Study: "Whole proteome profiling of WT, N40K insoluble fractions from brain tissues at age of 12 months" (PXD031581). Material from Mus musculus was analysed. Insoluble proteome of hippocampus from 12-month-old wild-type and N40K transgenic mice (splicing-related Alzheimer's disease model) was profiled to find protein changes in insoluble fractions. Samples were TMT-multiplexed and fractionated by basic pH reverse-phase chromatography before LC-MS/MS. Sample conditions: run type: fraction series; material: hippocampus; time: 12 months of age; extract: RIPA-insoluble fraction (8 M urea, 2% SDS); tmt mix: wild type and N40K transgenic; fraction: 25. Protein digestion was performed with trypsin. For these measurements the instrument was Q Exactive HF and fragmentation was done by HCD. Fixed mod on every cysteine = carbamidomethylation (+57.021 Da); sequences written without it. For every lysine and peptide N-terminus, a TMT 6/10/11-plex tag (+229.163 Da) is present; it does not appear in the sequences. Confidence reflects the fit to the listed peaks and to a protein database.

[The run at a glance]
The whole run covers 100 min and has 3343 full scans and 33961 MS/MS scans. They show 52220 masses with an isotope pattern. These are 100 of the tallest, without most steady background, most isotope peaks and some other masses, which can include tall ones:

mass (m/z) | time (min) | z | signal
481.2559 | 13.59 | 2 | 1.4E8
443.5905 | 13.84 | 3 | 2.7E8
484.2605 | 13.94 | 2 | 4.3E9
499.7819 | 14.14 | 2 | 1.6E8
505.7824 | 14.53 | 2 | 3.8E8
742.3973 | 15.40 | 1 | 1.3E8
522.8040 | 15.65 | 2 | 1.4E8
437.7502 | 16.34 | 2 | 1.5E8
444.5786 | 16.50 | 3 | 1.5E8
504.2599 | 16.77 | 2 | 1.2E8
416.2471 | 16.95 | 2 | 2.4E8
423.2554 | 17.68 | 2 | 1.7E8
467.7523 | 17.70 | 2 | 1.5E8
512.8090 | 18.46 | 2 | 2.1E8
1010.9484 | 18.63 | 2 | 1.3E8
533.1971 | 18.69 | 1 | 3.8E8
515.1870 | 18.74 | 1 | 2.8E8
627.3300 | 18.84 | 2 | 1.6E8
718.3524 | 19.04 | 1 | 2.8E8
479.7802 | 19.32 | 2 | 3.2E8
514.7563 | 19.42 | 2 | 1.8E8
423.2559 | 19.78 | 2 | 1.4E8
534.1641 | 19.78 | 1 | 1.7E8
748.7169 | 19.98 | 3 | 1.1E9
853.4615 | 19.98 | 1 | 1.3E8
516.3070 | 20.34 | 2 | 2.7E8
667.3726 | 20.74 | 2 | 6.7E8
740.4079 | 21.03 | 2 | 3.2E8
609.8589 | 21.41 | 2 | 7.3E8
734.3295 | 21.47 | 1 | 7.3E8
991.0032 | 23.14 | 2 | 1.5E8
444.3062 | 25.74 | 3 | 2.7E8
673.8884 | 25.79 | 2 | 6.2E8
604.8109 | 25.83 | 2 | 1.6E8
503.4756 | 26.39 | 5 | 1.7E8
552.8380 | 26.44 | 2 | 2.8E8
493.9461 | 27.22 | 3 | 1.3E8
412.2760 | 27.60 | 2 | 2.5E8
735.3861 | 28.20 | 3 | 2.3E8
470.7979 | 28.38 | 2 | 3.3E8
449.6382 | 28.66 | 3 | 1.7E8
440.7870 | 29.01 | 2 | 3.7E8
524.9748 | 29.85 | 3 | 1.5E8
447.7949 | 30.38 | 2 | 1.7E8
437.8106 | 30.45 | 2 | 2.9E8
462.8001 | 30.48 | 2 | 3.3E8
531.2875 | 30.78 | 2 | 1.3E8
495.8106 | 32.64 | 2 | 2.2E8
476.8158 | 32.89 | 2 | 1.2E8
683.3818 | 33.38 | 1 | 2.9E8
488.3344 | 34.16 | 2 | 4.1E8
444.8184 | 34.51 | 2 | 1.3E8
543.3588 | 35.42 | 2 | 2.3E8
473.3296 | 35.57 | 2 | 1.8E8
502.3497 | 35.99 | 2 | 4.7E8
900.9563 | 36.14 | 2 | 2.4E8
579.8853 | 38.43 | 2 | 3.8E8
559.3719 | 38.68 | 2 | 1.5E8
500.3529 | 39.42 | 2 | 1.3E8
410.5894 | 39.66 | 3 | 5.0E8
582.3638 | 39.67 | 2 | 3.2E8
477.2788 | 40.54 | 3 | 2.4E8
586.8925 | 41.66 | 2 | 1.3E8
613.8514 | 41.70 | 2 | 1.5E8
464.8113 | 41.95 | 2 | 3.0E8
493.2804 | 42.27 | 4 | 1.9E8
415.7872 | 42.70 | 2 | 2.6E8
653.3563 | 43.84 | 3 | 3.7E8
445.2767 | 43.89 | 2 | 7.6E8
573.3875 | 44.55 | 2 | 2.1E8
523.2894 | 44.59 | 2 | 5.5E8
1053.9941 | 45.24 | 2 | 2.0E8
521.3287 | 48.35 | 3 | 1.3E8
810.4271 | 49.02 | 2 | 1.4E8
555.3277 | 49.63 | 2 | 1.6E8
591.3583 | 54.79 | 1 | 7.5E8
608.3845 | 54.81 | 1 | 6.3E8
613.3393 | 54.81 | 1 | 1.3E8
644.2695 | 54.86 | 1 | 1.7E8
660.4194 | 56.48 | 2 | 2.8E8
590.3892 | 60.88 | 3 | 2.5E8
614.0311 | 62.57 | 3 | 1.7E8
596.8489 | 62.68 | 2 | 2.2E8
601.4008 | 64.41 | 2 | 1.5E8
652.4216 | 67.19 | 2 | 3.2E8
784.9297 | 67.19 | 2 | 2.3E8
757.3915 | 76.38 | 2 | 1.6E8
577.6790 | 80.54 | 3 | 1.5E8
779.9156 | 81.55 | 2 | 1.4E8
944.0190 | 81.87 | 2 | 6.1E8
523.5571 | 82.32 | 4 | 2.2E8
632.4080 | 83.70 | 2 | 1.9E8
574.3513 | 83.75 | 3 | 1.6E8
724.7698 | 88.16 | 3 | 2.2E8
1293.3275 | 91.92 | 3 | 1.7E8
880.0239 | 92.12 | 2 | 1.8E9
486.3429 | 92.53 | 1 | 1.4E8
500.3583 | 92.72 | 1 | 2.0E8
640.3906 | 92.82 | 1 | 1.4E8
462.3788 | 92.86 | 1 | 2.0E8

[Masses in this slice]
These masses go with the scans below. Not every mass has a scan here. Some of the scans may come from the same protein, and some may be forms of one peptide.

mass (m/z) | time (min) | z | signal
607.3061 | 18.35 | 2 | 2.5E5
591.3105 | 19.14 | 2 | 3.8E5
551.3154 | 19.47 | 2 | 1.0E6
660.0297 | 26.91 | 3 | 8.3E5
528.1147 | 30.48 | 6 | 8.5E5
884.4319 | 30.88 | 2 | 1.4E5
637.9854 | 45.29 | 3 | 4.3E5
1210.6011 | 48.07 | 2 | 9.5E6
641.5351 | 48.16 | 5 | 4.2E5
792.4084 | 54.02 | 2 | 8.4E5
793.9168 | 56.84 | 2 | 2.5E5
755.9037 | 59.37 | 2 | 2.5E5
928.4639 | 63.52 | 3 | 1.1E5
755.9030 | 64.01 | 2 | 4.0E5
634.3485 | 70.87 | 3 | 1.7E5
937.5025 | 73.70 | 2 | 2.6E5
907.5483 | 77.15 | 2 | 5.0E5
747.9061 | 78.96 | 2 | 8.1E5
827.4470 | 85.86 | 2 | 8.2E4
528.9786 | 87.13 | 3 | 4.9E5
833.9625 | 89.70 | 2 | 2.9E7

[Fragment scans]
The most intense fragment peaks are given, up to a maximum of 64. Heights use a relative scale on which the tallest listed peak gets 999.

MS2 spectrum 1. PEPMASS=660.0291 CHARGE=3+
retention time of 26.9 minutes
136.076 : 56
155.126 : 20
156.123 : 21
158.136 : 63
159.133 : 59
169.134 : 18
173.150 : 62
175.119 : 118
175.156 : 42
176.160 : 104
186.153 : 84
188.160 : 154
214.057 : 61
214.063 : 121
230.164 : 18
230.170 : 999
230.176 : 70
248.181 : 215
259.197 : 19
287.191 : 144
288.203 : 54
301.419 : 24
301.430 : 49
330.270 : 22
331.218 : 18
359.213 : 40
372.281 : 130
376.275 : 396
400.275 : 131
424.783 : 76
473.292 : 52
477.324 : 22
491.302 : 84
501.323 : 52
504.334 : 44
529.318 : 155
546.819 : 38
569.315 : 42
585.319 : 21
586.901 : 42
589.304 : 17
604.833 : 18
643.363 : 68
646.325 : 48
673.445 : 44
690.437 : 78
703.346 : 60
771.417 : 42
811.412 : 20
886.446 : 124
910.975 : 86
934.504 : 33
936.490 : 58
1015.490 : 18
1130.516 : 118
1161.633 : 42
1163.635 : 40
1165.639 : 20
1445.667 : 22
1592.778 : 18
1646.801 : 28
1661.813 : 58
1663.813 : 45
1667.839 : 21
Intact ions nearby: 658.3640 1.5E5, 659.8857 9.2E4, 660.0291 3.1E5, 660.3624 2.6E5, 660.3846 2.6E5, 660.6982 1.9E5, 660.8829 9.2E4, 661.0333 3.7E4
Explained peaks:
y1 +K 376.275
y2 +D 491.302
y3++ +K 424.783
y5++ +ED 546.819
b1 +G 287.191
b2 +L 400.275
b3 +E 529.318
b4 +N 643.363
b5 +Q 771.417
b6 +D 886.446
b7 +E 1015.490
b8 +D 1130.516
y2-H2O 473.292
a1 259.197
a2 372.281
a3 501.323
cleaved tag 230.170
Call: GLENQDEDKDK (prob. 99%)
From: Centrosomal protein of 97 kDa (Cep97, Q9CZ62)

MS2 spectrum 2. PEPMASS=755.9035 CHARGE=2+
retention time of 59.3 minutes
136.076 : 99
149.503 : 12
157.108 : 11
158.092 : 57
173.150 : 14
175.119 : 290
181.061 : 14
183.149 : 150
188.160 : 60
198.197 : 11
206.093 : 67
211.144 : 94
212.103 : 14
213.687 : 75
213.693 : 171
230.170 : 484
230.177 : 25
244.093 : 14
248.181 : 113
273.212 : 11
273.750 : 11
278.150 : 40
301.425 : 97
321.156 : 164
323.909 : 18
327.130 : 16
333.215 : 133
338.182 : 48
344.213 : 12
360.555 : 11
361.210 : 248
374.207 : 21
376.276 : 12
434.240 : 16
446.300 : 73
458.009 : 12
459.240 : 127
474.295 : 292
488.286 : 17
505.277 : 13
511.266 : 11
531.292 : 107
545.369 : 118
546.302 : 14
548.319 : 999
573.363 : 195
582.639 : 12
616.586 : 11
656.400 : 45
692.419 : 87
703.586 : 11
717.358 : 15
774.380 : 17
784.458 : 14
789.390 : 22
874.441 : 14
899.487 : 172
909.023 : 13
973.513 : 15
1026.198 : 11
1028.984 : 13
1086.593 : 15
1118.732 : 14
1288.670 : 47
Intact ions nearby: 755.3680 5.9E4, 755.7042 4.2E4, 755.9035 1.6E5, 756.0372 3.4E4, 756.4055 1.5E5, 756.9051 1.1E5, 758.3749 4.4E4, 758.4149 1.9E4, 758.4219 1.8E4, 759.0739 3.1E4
Explained peaks:
y1 +R 175.119
y2 +Y 338.182
y4 +PI 548.319
b1 +M 361.210
b2 +L 474.295
b3 +V 573.363
y1-H2O 157.108
y1-NH3 158.092
y2-NH3 321.156
y3-NH3 434.240
y4-NH3 531.292
y6-NH3 774.380
y7-CH4SO 874.441
y8-CH4SO 973.513
y9-CH4SO 1086.593
b4-CH4SO 656.400
b5-CH4SO 784.458
b6-CH4SO 899.487
a1 333.215
a2 446.300
a3 545.369
PI-CO internal 183.149
PI internal 211.144
QD internal 244.093
PIY internal 374.207
Imm-Y 136.076
cleaved tag 230.170
Call: MLVM(+15.99)QDPIYR (prob. 99%)
From: Carboxyl-terminal PDZ ligand of neuronal nitric oxide synthase protein (Nos1ap, Q9D3A8)

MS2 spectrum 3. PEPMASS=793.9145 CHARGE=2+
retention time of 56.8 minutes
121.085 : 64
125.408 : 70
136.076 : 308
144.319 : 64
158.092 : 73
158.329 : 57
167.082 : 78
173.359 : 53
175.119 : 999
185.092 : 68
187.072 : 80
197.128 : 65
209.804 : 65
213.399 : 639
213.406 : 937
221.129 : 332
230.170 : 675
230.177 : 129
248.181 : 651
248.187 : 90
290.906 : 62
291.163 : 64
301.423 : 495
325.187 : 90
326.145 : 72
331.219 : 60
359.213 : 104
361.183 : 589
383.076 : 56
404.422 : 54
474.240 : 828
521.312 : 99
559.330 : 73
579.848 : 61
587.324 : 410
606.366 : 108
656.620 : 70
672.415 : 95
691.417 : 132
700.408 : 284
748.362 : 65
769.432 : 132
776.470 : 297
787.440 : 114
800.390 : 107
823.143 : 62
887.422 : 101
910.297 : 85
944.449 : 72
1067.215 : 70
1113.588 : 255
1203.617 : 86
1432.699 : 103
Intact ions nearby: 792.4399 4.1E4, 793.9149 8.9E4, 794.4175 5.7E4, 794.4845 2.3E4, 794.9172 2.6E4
Explained peaks:
y1 +R 175.119
y3 +AD 361.183
y7 800.390
y8 +S 887.422
y10 +LL 1113.588
b1 +E 359.213
b2 +D 474.240
b3 +L 587.324
b4 +L 700.408
b5 +S 787.440
y1-NH3 158.092
b5-H2O 769.432
a1 331.219
a3 559.330
a4 672.415
PVQ internal 325.187
cleaved tag 230.170
Call: EDLLSPVQDADR (prob. 99%)
From: SLIT and NTRK-like protein 5 (Slitrk5, Q810B7)

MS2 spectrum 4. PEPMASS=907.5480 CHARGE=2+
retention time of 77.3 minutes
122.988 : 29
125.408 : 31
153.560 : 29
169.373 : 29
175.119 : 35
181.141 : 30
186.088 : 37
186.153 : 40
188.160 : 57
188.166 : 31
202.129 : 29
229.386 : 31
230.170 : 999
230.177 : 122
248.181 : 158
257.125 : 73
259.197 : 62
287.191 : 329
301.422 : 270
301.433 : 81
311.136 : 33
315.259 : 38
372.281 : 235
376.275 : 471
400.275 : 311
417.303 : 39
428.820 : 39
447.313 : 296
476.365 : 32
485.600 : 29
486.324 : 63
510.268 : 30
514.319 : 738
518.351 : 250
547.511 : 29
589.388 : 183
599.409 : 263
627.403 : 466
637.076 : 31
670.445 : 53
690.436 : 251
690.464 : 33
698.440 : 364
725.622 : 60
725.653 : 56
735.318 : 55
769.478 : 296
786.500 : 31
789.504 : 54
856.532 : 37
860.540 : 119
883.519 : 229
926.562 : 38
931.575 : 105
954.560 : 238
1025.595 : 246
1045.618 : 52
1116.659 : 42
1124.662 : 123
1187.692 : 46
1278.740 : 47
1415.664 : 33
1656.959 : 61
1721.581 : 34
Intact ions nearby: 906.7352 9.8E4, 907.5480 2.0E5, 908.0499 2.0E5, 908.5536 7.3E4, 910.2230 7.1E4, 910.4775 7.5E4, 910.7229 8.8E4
Explained peaks:
y1 +K 376.275
y2 +A 447.313
y3 +A 518.351
y4 +A 589.388
y5 +T 690.436
y6 +V 789.504
y7 +A 860.540
y8 +A 931.575
y9 +N 1045.618
y10 +A 1116.659
y11 +A 1187.692
b1 +G 287.191
b2 +L 400.275
b3 +N 514.319
b4 +L 627.403
b5 +A 698.440
b6 +A 769.478
b7 +N 883.519
b8 +A 954.560
b9 +A 1025.595
b10 +V 1124.662
b12-H2O 1278.740
a1 259.197
a2 372.281
a3 486.324
a4 599.409
a5 670.445
a8 926.562
AN internal 186.088
AAN internal 257.125
cleaved tag 230.170
Call: GLNLAANAAVTAAAK (prob. 99%)
From: Receptor expression-enhancing protein 2 (Reep2, Q8VCD6)

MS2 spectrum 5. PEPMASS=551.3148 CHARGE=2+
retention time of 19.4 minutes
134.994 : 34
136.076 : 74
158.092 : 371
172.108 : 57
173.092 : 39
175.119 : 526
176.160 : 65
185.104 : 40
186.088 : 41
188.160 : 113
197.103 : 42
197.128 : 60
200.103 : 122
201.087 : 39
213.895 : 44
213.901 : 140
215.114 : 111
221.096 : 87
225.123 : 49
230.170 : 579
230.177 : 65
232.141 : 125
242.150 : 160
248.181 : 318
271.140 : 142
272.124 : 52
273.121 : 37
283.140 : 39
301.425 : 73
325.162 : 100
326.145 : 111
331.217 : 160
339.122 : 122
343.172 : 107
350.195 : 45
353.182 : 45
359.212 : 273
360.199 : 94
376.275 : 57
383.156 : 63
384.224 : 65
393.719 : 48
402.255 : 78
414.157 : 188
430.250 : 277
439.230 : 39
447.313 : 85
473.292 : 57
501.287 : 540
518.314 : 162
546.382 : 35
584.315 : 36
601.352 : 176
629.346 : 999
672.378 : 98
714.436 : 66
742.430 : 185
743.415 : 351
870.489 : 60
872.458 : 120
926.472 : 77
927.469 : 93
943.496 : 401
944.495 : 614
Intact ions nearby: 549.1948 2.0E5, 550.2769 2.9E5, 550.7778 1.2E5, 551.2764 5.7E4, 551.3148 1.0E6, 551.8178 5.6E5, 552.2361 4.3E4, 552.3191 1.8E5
Explained peaks:
y1 +R 175.119
y2 +G 232.141
y3 +Q 360.199
y6 +AQL 672.378
y7 +A 743.415
b1 +E 359.212
b2 +A 430.250
b3 +A 501.287
b4 +Q 629.346
b5 +L 742.430
b6 +Q 870.489
y1-NH3 158.092
y2-NH3 215.114
y3-NH3 343.172
y5-NH3 584.315
a1 331.217
a2 402.255
a4 601.352
a5 714.436
AQ-CO internal 172.108
QG internal 186.088
AQ internal 200.103
QL internal 242.150
AAQ internal 271.140
AAQL internal 384.224
cleaved tag 230.170
Call: EAAQLQGR (prob. 99%)
From: Histone-lysine N-methyltransferase 2A (Kmt2a, P55200)

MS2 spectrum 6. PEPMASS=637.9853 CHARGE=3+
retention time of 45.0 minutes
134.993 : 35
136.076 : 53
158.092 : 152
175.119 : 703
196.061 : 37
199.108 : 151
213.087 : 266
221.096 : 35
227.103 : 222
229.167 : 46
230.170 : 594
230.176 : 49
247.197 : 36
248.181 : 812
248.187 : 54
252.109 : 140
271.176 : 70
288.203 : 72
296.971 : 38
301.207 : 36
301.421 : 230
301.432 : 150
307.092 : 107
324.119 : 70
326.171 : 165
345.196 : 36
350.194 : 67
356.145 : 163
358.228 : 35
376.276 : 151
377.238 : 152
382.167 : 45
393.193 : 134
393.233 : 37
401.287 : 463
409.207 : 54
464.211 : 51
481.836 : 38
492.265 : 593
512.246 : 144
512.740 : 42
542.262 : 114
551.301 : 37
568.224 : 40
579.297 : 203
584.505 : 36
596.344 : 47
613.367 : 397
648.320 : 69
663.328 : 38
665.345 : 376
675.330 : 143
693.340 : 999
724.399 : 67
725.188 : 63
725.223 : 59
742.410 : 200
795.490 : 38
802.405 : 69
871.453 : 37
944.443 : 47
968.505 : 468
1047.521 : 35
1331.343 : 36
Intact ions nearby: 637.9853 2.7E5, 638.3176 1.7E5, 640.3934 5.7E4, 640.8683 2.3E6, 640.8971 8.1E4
Explained peaks:
y1 +R 175.119
y2 +I 288.203
y3 +I 401.287
y5 +PD 613.367
y6 +E 742.410
y7 +E 871.453
y8 +P 968.505
b1 +F 377.238
b2 +D 492.265
b3 +S 579.297
b4 +N 693.340
b6 +HN 944.443
y1-NH3 158.092
y2-NH3 271.176
y5-NH3 596.344
y6-H2O 724.399
b4-H2O 675.330
b6-NH3++ 464.211
b7-H2O++ 512.246
b7-NH3++ 512.740
a3 551.301
a4 665.345
PE-CO internal 199.108
PD internal 213.087
PE internal 227.103
NH internal 252.109
PDI internal 326.171
PEE internal 356.145
PEEPD internal 568.224
cleaved tag 230.170
Call: FDSNHNPEEPDIIR (prob. 99%)
From: Erbin (Erbin, Q80TH2)

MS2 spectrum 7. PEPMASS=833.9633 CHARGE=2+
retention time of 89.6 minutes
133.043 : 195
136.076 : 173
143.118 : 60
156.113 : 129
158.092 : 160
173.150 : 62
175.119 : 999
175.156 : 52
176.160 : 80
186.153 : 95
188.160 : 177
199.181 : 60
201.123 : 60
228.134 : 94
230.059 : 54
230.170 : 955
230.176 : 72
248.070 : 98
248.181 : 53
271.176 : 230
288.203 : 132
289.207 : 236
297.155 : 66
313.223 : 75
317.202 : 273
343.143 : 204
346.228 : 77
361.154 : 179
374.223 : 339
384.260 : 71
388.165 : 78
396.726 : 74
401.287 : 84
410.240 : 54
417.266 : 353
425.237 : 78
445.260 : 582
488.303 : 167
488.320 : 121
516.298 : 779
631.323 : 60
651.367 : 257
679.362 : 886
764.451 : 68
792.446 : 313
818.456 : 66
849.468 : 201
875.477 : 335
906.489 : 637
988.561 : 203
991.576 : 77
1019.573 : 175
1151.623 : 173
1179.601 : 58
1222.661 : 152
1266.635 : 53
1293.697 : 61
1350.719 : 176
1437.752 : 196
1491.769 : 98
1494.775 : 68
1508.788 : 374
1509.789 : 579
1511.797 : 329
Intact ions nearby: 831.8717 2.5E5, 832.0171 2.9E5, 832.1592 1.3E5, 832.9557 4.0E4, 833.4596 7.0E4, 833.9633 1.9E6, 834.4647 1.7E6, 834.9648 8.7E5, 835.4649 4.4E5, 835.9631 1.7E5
Explained peaks:
y1 +R 175.119
y2 +L 288.203
y3 +L 401.287
y4 +S 488.320
y7 +GIC 818.456
y8 +G 875.477
y9 +I 988.561
y10 +Y 1151.623
y11 +A 1222.661
y12 +A 1293.697
y13 +G 1350.719
b1 +S 317.202
b2 +G 374.223
b3 +A 445.260
b4 +A 516.298
b5 +Y 679.362
b6 +I 792.446
b7 +G 849.468
b8 +G 906.489
b9 +I 1019.573
b10 +C 1179.601
b11 +S 1266.635
y1-NH3 158.092
y2-NH3 271.176
y3-NH3 384.260
y5-NH3 631.323
a1 289.207
a2 346.228
a3 417.266
a4 488.303
a5 651.367
a6 764.451
a9 991.576
SL internal 201.123
IGG internal 228.134
CS-H2O internal 230.059
CS internal 248.070
ICS-H2O internal 343.143
ICS internal 361.154
GGIC internal 388.165
Imm-C(cam) 133.043
Imm-Y 136.076
cleaved tag 230.170
Call: SGAAYIGGICSLLR (prob. 99%)
From: Disintegrin and metalloproteinase domain-containing protein 22 (Adam22, Q9R1V6)

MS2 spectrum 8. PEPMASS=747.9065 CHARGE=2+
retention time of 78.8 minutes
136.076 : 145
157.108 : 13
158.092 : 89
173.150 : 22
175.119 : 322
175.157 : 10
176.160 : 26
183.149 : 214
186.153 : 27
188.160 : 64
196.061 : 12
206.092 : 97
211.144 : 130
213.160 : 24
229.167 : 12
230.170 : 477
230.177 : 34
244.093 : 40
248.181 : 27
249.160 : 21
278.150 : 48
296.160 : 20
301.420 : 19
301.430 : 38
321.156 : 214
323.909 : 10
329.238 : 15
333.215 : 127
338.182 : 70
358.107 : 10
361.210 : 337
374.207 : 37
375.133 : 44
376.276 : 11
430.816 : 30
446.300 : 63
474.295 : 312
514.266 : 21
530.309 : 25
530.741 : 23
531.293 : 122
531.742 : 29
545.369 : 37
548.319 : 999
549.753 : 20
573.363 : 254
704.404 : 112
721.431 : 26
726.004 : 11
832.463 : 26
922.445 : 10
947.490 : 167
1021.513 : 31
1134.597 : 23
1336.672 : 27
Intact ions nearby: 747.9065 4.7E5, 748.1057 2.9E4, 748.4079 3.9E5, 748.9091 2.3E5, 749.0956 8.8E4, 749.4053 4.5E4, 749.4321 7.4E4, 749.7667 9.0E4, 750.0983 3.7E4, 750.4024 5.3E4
Against scan 2, this peptide measures about 15.99 Da lighter. The peaks in common include scan 2's b1, b2, b3, y1, y2 and y4.
Explained peaks:
y1 +R 175.119
y2 +Y 338.182
y4 +PI 548.319
y7 +MQD 922.445
y8 +V 1021.513
y9 +L 1134.597
b1 +M 361.210
b2 +L 474.295
b3 +V 573.363
b4 +M 704.404
b5 +Q 832.463
b6 +D 947.490
y1-H2O 157.108
y1-NH3 158.092
y2-NH3 321.156
y4-H2O 530.309
y4-NH3 531.293
a1 333.215
a2 446.300
a3 545.369
PI-CO internal 183.149
PI internal 211.144
LV internal 213.160
QD internal 244.093
PIY internal 374.207
MQD internal 375.133
Imm-Y 136.076
cleaved tag 230.170
Call: MLVMQDPIYR (prob. 99%)
From: Carboxyl-terminal PDZ ligand of neuronal nitric oxide synthase protein (Nos1ap, Q9D3A8)

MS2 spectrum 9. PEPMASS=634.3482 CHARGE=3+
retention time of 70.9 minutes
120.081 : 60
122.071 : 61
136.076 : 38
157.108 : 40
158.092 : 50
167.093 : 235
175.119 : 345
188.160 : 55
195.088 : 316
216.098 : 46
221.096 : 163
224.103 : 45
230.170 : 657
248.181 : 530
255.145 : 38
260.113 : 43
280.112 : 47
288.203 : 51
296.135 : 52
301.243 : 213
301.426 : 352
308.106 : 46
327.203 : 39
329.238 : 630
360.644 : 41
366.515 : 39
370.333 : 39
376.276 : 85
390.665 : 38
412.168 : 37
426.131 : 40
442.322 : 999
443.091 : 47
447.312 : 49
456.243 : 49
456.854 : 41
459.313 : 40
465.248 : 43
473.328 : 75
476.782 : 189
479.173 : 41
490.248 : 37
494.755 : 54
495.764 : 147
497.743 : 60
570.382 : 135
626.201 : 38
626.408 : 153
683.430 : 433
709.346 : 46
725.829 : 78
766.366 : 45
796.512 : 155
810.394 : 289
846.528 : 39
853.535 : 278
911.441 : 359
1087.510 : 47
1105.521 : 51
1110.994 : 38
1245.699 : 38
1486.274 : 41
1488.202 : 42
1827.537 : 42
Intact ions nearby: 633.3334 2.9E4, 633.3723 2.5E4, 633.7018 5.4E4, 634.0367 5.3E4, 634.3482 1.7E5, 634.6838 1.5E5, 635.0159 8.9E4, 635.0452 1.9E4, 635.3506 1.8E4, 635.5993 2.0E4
Explained peaks:
y1 +R 175.119
y2 +L 288.203
y5 +NCF 709.346
y6 +T 810.394
y7 +T 911.441
y9 +GH 1105.521
b1 +V 329.238
b2 +L 442.322
b4 +PS 626.408
b5 +G 683.430
b6 +I 796.512
b7 +G 853.535
y1-H2O 157.108
y1-NH3 158.092
y9-H2O 1087.510
a1 301.243
GH-CO internal 167.093
GH internal 195.088
TN internal 216.098
CF-CO internal 280.112
GHT internal 296.135
CF internal 308.106
Imm-F 120.081
cleaved tag 230.170
Call: VLPSGIGHTTNCFLR (prob. 99%)
From: Mitofusin-2 (Mfn2, Q80U63)

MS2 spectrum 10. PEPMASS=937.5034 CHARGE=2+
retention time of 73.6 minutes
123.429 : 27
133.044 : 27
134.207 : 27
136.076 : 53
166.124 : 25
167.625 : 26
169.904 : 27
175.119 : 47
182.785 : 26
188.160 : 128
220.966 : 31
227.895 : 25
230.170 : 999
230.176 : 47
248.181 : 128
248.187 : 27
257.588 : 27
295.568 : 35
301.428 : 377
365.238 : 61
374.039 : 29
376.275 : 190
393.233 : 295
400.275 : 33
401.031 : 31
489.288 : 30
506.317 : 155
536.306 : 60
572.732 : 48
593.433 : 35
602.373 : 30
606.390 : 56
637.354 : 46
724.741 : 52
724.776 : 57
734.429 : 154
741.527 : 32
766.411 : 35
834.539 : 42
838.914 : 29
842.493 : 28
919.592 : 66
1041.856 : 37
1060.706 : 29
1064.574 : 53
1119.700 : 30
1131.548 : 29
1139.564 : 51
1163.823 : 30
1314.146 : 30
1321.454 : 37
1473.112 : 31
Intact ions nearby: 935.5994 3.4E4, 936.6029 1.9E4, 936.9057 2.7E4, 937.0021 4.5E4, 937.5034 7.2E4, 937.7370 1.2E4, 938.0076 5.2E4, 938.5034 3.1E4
Explained peaks:
y1 +K 376.275
y2 +C 536.306
y3 +T 637.354
y7 1139.564
b1 +Y 393.233
b2 +I 506.317
b4 +VE 734.429
a1 365.238
Imm-C(cam) 133.044
Imm-Y 136.076
cleaved tag 230.170
Call: YIVEWSTQTCK as its M+1 isotope (prob. 99%)
From: WD repeat-containing protein 43 (Wdr43, Q6ZQL4)

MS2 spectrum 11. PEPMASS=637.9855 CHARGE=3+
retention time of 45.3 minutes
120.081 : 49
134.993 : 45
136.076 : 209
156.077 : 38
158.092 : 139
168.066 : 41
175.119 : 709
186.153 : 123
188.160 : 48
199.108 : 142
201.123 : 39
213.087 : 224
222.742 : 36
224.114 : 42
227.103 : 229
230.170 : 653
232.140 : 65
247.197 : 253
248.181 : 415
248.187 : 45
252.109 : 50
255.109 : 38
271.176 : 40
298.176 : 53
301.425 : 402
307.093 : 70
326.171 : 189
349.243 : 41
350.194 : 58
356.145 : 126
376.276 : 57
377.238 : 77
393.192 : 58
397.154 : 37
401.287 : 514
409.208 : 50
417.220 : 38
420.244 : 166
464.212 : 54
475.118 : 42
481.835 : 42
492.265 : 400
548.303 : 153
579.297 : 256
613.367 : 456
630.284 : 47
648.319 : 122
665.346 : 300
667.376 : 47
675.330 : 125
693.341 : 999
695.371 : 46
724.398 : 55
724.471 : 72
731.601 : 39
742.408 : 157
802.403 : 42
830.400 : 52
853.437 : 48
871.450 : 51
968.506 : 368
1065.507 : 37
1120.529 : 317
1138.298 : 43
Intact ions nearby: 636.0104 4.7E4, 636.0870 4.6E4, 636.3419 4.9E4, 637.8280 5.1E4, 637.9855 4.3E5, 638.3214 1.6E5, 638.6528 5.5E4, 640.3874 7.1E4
Same precursor as scan 6 and at about the same time. The peaks in common include that scan's b3, b4, y1, y3, y5, y6, y7 and y8.
Explained peaks:
y1 +R 175.119
y3 +II 401.287
y5 +PD 613.367
y6 +E 742.408
y7 +E 871.450
y8 +P 968.506
b1 +F 377.238
b2 +D 492.265
b3 +S 579.297
b4 +N 693.341
b5 +H 830.400
y1-NH3 158.092
y2-NH3 271.176
y6-H2O 724.398
y7-H2O 853.437
b4-H2O 675.330
b6-NH3++ 464.212
a1 349.243
a4 665.346
a5 802.403
PE-CO internal 199.108
PD internal 213.087
NH-CO internal 224.114
PE internal 227.103
NH internal 252.109
PDI internal 326.171
PEE internal 356.145
Imm-F 120.081
cleaved tag 230.170
Call: FDSNHNPEEPDIIR (prob. 99%)
From: Erbin (Erbin, Q80TH2)

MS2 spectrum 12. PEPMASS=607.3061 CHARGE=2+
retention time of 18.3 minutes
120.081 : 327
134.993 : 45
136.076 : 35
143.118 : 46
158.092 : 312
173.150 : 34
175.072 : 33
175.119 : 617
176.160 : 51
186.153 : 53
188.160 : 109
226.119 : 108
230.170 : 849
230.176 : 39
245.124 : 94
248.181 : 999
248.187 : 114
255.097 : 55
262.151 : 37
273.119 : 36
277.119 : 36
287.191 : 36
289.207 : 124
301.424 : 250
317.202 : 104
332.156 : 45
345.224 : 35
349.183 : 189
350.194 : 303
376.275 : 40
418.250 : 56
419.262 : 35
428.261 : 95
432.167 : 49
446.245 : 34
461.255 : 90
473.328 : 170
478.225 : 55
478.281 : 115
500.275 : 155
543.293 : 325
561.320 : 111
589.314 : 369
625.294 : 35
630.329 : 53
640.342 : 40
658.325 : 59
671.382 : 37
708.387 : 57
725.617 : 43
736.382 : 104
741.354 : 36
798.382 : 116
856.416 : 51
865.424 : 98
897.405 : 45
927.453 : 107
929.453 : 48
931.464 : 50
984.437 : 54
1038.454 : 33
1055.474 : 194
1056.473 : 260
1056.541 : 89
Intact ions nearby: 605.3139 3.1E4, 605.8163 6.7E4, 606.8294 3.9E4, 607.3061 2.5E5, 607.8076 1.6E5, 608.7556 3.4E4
Explained peaks:
y1 +R 175.119
y2 +S 262.151
y3 +S 349.183
y4 +E 478.225
y5 +F 625.294
y8 +GSQ 897.405
b1 +S 317.202
b3 +GS 461.255
b4 +Q 589.314
b5 +F 736.382
b6 +E 865.424
y1-NH3 158.092
y2-NH3 245.124
y3-NH3 332.156
a1 289.207
a4 561.320
a5 708.387
GSQ internal 273.119
Imm-F 120.081
cleaved tag 230.170
Call: SGSQFESSR (prob. 99%)
From: Disintegrin and metalloproteinase domain-containing protein 22 (Adam22, Q9R1V6)

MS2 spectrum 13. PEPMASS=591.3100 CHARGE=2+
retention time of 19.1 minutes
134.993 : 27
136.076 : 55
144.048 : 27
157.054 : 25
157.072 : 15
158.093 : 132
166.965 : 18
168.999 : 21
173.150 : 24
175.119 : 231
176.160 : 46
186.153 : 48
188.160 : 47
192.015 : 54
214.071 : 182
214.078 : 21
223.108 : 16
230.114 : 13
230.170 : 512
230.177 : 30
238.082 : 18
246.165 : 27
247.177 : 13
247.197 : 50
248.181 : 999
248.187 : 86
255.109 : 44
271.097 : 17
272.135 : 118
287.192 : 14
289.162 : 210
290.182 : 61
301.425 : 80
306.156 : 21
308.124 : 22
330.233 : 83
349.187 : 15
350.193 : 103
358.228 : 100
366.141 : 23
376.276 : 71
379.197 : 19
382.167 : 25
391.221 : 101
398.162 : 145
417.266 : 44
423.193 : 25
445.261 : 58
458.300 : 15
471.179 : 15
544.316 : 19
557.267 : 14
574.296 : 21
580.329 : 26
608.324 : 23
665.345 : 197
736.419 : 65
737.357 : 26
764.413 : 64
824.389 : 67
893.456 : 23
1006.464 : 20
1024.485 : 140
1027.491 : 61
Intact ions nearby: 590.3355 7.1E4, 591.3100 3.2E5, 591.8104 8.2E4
Explained peaks:
y1 +R 175.119
y2 +N 289.162
y5 +GVE 574.296
y6 +Y 737.357
y7 +S 824.389
b1 +Q 358.228
b2 +S 445.261
b3 +Y 608.324
b4 +G 665.345
b5 +V 764.413
b6 +E 893.456
y1-NH3 158.093
y2-NH3 272.135
y5-NH3 557.267
a1 330.233
a2 417.266
a3 580.329
a5 736.419
SYG internal 308.124
Imm-Y 136.076
cleaved tag 230.170
Call: QSYGVENR (prob. 99%)
From: Retinoic acid-induced protein 3 (Gprc5a, Q8BHL4)

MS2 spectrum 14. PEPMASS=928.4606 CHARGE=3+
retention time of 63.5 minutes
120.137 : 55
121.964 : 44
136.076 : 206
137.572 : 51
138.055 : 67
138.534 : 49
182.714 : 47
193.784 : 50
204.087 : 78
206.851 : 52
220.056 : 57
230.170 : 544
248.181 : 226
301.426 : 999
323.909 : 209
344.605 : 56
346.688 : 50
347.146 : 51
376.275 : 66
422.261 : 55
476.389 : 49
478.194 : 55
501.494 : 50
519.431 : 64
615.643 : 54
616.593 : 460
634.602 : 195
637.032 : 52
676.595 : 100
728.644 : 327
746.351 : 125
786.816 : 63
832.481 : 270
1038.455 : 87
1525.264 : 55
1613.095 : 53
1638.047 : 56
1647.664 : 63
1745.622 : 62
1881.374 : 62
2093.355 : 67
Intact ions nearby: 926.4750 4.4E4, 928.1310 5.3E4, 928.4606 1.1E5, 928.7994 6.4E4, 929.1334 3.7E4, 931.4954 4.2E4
Explained peaks: -
Call: no confident match

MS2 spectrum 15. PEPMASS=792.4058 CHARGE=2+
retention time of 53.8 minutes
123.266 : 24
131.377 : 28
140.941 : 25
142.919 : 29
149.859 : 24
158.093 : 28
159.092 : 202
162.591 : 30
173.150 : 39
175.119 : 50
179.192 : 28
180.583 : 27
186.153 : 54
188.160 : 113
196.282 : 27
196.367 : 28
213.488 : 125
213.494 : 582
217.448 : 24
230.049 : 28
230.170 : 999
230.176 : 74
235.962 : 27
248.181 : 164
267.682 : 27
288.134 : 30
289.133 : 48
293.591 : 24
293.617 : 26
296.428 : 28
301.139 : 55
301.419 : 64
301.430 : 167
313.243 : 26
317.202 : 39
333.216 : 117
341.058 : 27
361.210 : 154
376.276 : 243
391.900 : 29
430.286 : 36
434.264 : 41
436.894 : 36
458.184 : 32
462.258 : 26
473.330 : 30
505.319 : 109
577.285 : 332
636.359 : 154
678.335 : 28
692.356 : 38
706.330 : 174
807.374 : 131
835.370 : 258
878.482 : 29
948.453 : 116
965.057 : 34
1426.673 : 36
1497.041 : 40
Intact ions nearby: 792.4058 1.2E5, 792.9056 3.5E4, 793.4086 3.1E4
Explained peaks:
y1 +K 376.276
y2 +E 505.319
y3 +M 636.359
y5 +EI 878.482
b1 +M 361.210
b2 +T 462.258
b3 +D 577.285
b4 +E 706.330
b5 +E 835.370
b6 +I 948.453
a1 333.216
a2 434.264
a4 678.335
a5 807.374
cleaved tag 230.170
Call: MTDEEIMEK (prob. 99%)
From: Serine/threonine-protein kinase PAK 2 (Pak2, Q8CIN4)

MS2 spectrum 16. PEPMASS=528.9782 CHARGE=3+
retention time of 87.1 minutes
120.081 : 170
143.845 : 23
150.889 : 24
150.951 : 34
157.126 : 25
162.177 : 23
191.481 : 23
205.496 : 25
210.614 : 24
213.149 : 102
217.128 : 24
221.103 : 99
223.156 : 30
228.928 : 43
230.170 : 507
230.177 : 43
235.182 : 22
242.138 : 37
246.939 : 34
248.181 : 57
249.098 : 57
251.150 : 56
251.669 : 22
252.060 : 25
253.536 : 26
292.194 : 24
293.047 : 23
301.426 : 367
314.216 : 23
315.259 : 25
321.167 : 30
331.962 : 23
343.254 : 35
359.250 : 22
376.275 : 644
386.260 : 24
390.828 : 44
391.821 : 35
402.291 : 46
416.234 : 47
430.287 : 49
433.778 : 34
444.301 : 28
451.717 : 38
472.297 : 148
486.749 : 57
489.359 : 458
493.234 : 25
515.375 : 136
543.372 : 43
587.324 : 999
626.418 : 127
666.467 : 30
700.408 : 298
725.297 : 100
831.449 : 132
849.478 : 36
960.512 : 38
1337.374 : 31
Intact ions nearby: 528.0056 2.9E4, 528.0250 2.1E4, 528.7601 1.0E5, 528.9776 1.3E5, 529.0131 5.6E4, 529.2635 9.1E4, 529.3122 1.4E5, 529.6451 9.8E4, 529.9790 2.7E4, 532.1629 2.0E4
Explained peaks:
y1 +K 376.275
y2 +L 489.359
y3 +H 626.418
b1 +L 343.254
b2 +E 472.297
b3 +D 587.324
b4 +I 700.408
b5 +M 831.449
y1-NH3 359.250
a1 315.259
a2 444.301
HL-CO internal 223.156
HL internal 251.150
cleaved tag 230.170
Call: LEDIMQHLK (prob. 99%)
From: Centriolin (Cntrl, A2AL36)

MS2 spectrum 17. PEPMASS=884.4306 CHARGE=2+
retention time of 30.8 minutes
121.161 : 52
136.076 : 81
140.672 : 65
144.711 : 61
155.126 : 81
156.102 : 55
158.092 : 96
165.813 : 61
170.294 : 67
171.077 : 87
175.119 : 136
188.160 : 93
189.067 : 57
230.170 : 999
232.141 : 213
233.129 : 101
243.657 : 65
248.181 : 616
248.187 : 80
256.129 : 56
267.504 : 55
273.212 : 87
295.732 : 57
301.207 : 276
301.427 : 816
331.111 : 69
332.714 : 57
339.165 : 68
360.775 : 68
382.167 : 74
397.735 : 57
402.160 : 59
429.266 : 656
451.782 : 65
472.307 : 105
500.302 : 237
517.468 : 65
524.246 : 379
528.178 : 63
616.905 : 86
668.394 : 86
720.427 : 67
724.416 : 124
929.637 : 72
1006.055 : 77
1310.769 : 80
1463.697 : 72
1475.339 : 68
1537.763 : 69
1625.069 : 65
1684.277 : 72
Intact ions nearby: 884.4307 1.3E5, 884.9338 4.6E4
Explained peaks:
y1 +R 175.119
y2 +G 232.141
y4 +YE 524.246
b1 +A 301.207
b2 +Q 429.266
b3 +A 500.302
b5 +PA 668.394
y1-NH3 158.092
a1 273.212
a3 472.307
PAS internal 256.129
Imm-Y 136.076
cleaved tag 230.170
Call: AQAPASPYNDYEGR (prob. 99%)
From: Retinoic acid-induced protein 3 (Gprc5a, Q8BHL4)

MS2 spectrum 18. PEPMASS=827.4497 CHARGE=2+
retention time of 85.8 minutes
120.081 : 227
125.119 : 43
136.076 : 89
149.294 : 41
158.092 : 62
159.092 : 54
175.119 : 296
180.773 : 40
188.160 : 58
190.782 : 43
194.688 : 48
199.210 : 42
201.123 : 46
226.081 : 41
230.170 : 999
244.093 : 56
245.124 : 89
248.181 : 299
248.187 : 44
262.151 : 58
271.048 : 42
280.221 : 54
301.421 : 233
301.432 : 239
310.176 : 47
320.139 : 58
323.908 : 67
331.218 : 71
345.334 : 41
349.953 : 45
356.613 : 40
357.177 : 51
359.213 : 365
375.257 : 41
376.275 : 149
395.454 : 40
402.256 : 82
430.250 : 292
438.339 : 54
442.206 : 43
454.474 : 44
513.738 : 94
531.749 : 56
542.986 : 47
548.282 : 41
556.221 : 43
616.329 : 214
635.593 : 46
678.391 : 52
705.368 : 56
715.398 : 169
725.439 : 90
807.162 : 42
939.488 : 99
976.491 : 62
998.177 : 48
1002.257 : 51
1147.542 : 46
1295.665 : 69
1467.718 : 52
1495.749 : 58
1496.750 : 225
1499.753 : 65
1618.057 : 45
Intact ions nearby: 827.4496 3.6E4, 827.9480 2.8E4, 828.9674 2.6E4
Explained peaks:
y1 +R 175.119
y2 +S 262.151
y6 678.391
y9 +SSS 939.488
y12 +AWV 1295.665
b1 +E 359.213
b2 +A 430.250
b3 +W 616.329
b4 +V 715.398
b7 +SSS 976.491
y1-NH3 158.092
y2-NH3 245.124
y5-NH3 548.282
a1 331.218
a2 402.256
Imm-F 120.081
Imm-W 159.092
cleaved tag 230.170
Call: EAWVSSSLFGVSR (prob. 90%)
From: PRELI domain-containing protein 1, mitochondrial (Prelid1, Q8R107)

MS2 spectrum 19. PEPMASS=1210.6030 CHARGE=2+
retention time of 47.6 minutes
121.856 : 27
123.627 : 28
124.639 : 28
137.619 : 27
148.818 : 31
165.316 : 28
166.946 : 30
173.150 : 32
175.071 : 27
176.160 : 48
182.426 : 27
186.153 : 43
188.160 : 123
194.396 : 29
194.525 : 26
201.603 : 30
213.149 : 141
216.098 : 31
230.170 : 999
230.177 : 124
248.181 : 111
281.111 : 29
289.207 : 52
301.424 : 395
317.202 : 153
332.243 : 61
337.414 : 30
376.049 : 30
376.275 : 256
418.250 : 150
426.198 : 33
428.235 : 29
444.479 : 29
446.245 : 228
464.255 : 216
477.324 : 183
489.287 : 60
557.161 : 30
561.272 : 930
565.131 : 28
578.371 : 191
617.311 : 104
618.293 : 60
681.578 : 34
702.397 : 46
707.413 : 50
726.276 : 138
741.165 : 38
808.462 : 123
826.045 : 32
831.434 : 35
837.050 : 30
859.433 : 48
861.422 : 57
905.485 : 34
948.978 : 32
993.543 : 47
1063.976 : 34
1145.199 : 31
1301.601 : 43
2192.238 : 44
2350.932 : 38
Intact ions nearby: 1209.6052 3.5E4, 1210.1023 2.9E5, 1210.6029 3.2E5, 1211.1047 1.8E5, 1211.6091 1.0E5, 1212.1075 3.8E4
Explained peaks: -
Call: no confident match

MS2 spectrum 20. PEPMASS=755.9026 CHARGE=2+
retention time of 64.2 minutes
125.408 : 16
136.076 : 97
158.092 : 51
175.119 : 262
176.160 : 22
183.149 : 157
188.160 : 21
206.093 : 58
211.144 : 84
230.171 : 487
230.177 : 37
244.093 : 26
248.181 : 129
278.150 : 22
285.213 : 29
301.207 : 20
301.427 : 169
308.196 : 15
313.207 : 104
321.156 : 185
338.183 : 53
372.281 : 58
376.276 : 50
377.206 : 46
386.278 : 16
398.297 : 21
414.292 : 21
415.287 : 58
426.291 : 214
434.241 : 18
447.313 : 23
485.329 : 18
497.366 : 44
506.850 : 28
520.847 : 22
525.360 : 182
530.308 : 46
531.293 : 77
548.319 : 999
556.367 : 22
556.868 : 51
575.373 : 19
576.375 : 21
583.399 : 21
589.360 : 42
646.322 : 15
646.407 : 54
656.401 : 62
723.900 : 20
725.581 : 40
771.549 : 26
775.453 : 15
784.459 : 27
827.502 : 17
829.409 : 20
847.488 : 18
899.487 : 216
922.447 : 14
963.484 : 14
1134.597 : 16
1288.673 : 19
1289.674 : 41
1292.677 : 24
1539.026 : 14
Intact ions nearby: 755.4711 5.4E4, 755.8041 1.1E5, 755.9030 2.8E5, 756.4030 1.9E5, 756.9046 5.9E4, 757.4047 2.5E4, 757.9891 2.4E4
Same precursor as scan 2, but 5 min later. A modification may sit on another residue here, which would move the fragments between the two sites. The peaks in common include that scan's y1, y2 and y4.
Explained peaks:
y1 +R 175.119
y2 +Y 338.183
y4 +PI 548.319
y7 +MQD 922.447
y9 +LV 1134.597
b1 +M(+15.99) 377.206
b3 +LV 589.360
b6 +MQD 963.484
y1-NH3 158.092
y2-NH3 321.156
y3-NH3 434.241
y4-H2O 530.308
y4-NH3 531.293
y5-NH3 646.322
b2-CH4SO 426.291
b3-CH4SO 525.360
b4-CH4SO 656.401
b5-CH4SO 784.459
b6-CH4SO 899.487
precursor-CH4SO++ 723.900
Imm-Y 136.076
cleaved tag 230.171
Call: M(+15.99)LVMQDPIYR (prob. 99%)
From: Carboxyl-terminal PDZ ligand of neuronal nitric oxide synthase protein (Nos1ap, Q9D3A8)

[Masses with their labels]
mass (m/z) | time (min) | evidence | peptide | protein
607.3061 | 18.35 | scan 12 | SGSQFESSR | Adam22
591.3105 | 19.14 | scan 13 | QSYGVENR | Gprc5a
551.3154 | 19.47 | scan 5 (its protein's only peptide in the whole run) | EAAQLQGR | Kmt2a (rests on one peptide)
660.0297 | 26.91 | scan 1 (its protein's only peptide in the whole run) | GLENQDEDKDK | Cep97 (rests on one peptide)
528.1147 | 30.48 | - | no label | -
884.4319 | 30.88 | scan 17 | AQAPASPYNDYEGR | Gprc5a
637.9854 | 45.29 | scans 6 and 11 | FDSNHNPEEPDIIR | Erbin
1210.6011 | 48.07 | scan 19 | no label | -
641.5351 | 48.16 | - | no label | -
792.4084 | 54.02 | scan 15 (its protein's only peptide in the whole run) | MTDEEIMEK | Pak2 (rests on one peptide)
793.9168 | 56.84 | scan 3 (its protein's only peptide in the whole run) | EDLLSPVQDADR | Slitrk5 (rests on one peptide)
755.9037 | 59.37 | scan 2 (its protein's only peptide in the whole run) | MLVM(+15.99)QDPIYR | Nos1ap (rests on one peptide)
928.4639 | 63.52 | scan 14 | no label | -
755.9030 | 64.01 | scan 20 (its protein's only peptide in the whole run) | M(+15.99)LVMQDPIYR | Nos1ap (rests on one peptide)
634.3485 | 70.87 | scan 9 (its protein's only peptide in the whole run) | VLPSGIGHTTNCFLR | Mfn2 (rests on one peptide)
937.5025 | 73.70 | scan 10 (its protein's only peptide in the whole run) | YIVEWSTQTCK as its M+1 isotope | Wdr43 (rests on one peptide)
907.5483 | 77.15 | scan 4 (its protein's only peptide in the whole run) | GLNLAANAAVTAAAK | Reep2 (rests on one peptide)
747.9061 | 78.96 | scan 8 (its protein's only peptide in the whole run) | MLVMQDPIYR | Nos1ap (rests on one peptide)
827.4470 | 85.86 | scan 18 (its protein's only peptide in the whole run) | EAWVSSSLFGVSR | Prelid1 (rests on one peptide)
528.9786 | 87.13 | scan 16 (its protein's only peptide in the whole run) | LEDIMQHLK | Cntrl (rests on one peptide)
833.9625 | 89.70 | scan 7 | SGAAYIGGICSLLR | Adam22

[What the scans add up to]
- Scans 7 and 12: 2 peptides of Disintegrin and metalloproteinase domain-containing protein 22 (Adam22, Q9R1V6). These scans cover residues 329-351 of its 904 residues.
- Scans 13 and 17: 2 peptides of Retinoic acid-induced protein 3 (Gprc5a, Q8BHL4). These scans cover residues 293-300 and 339-352 of its 356 residues.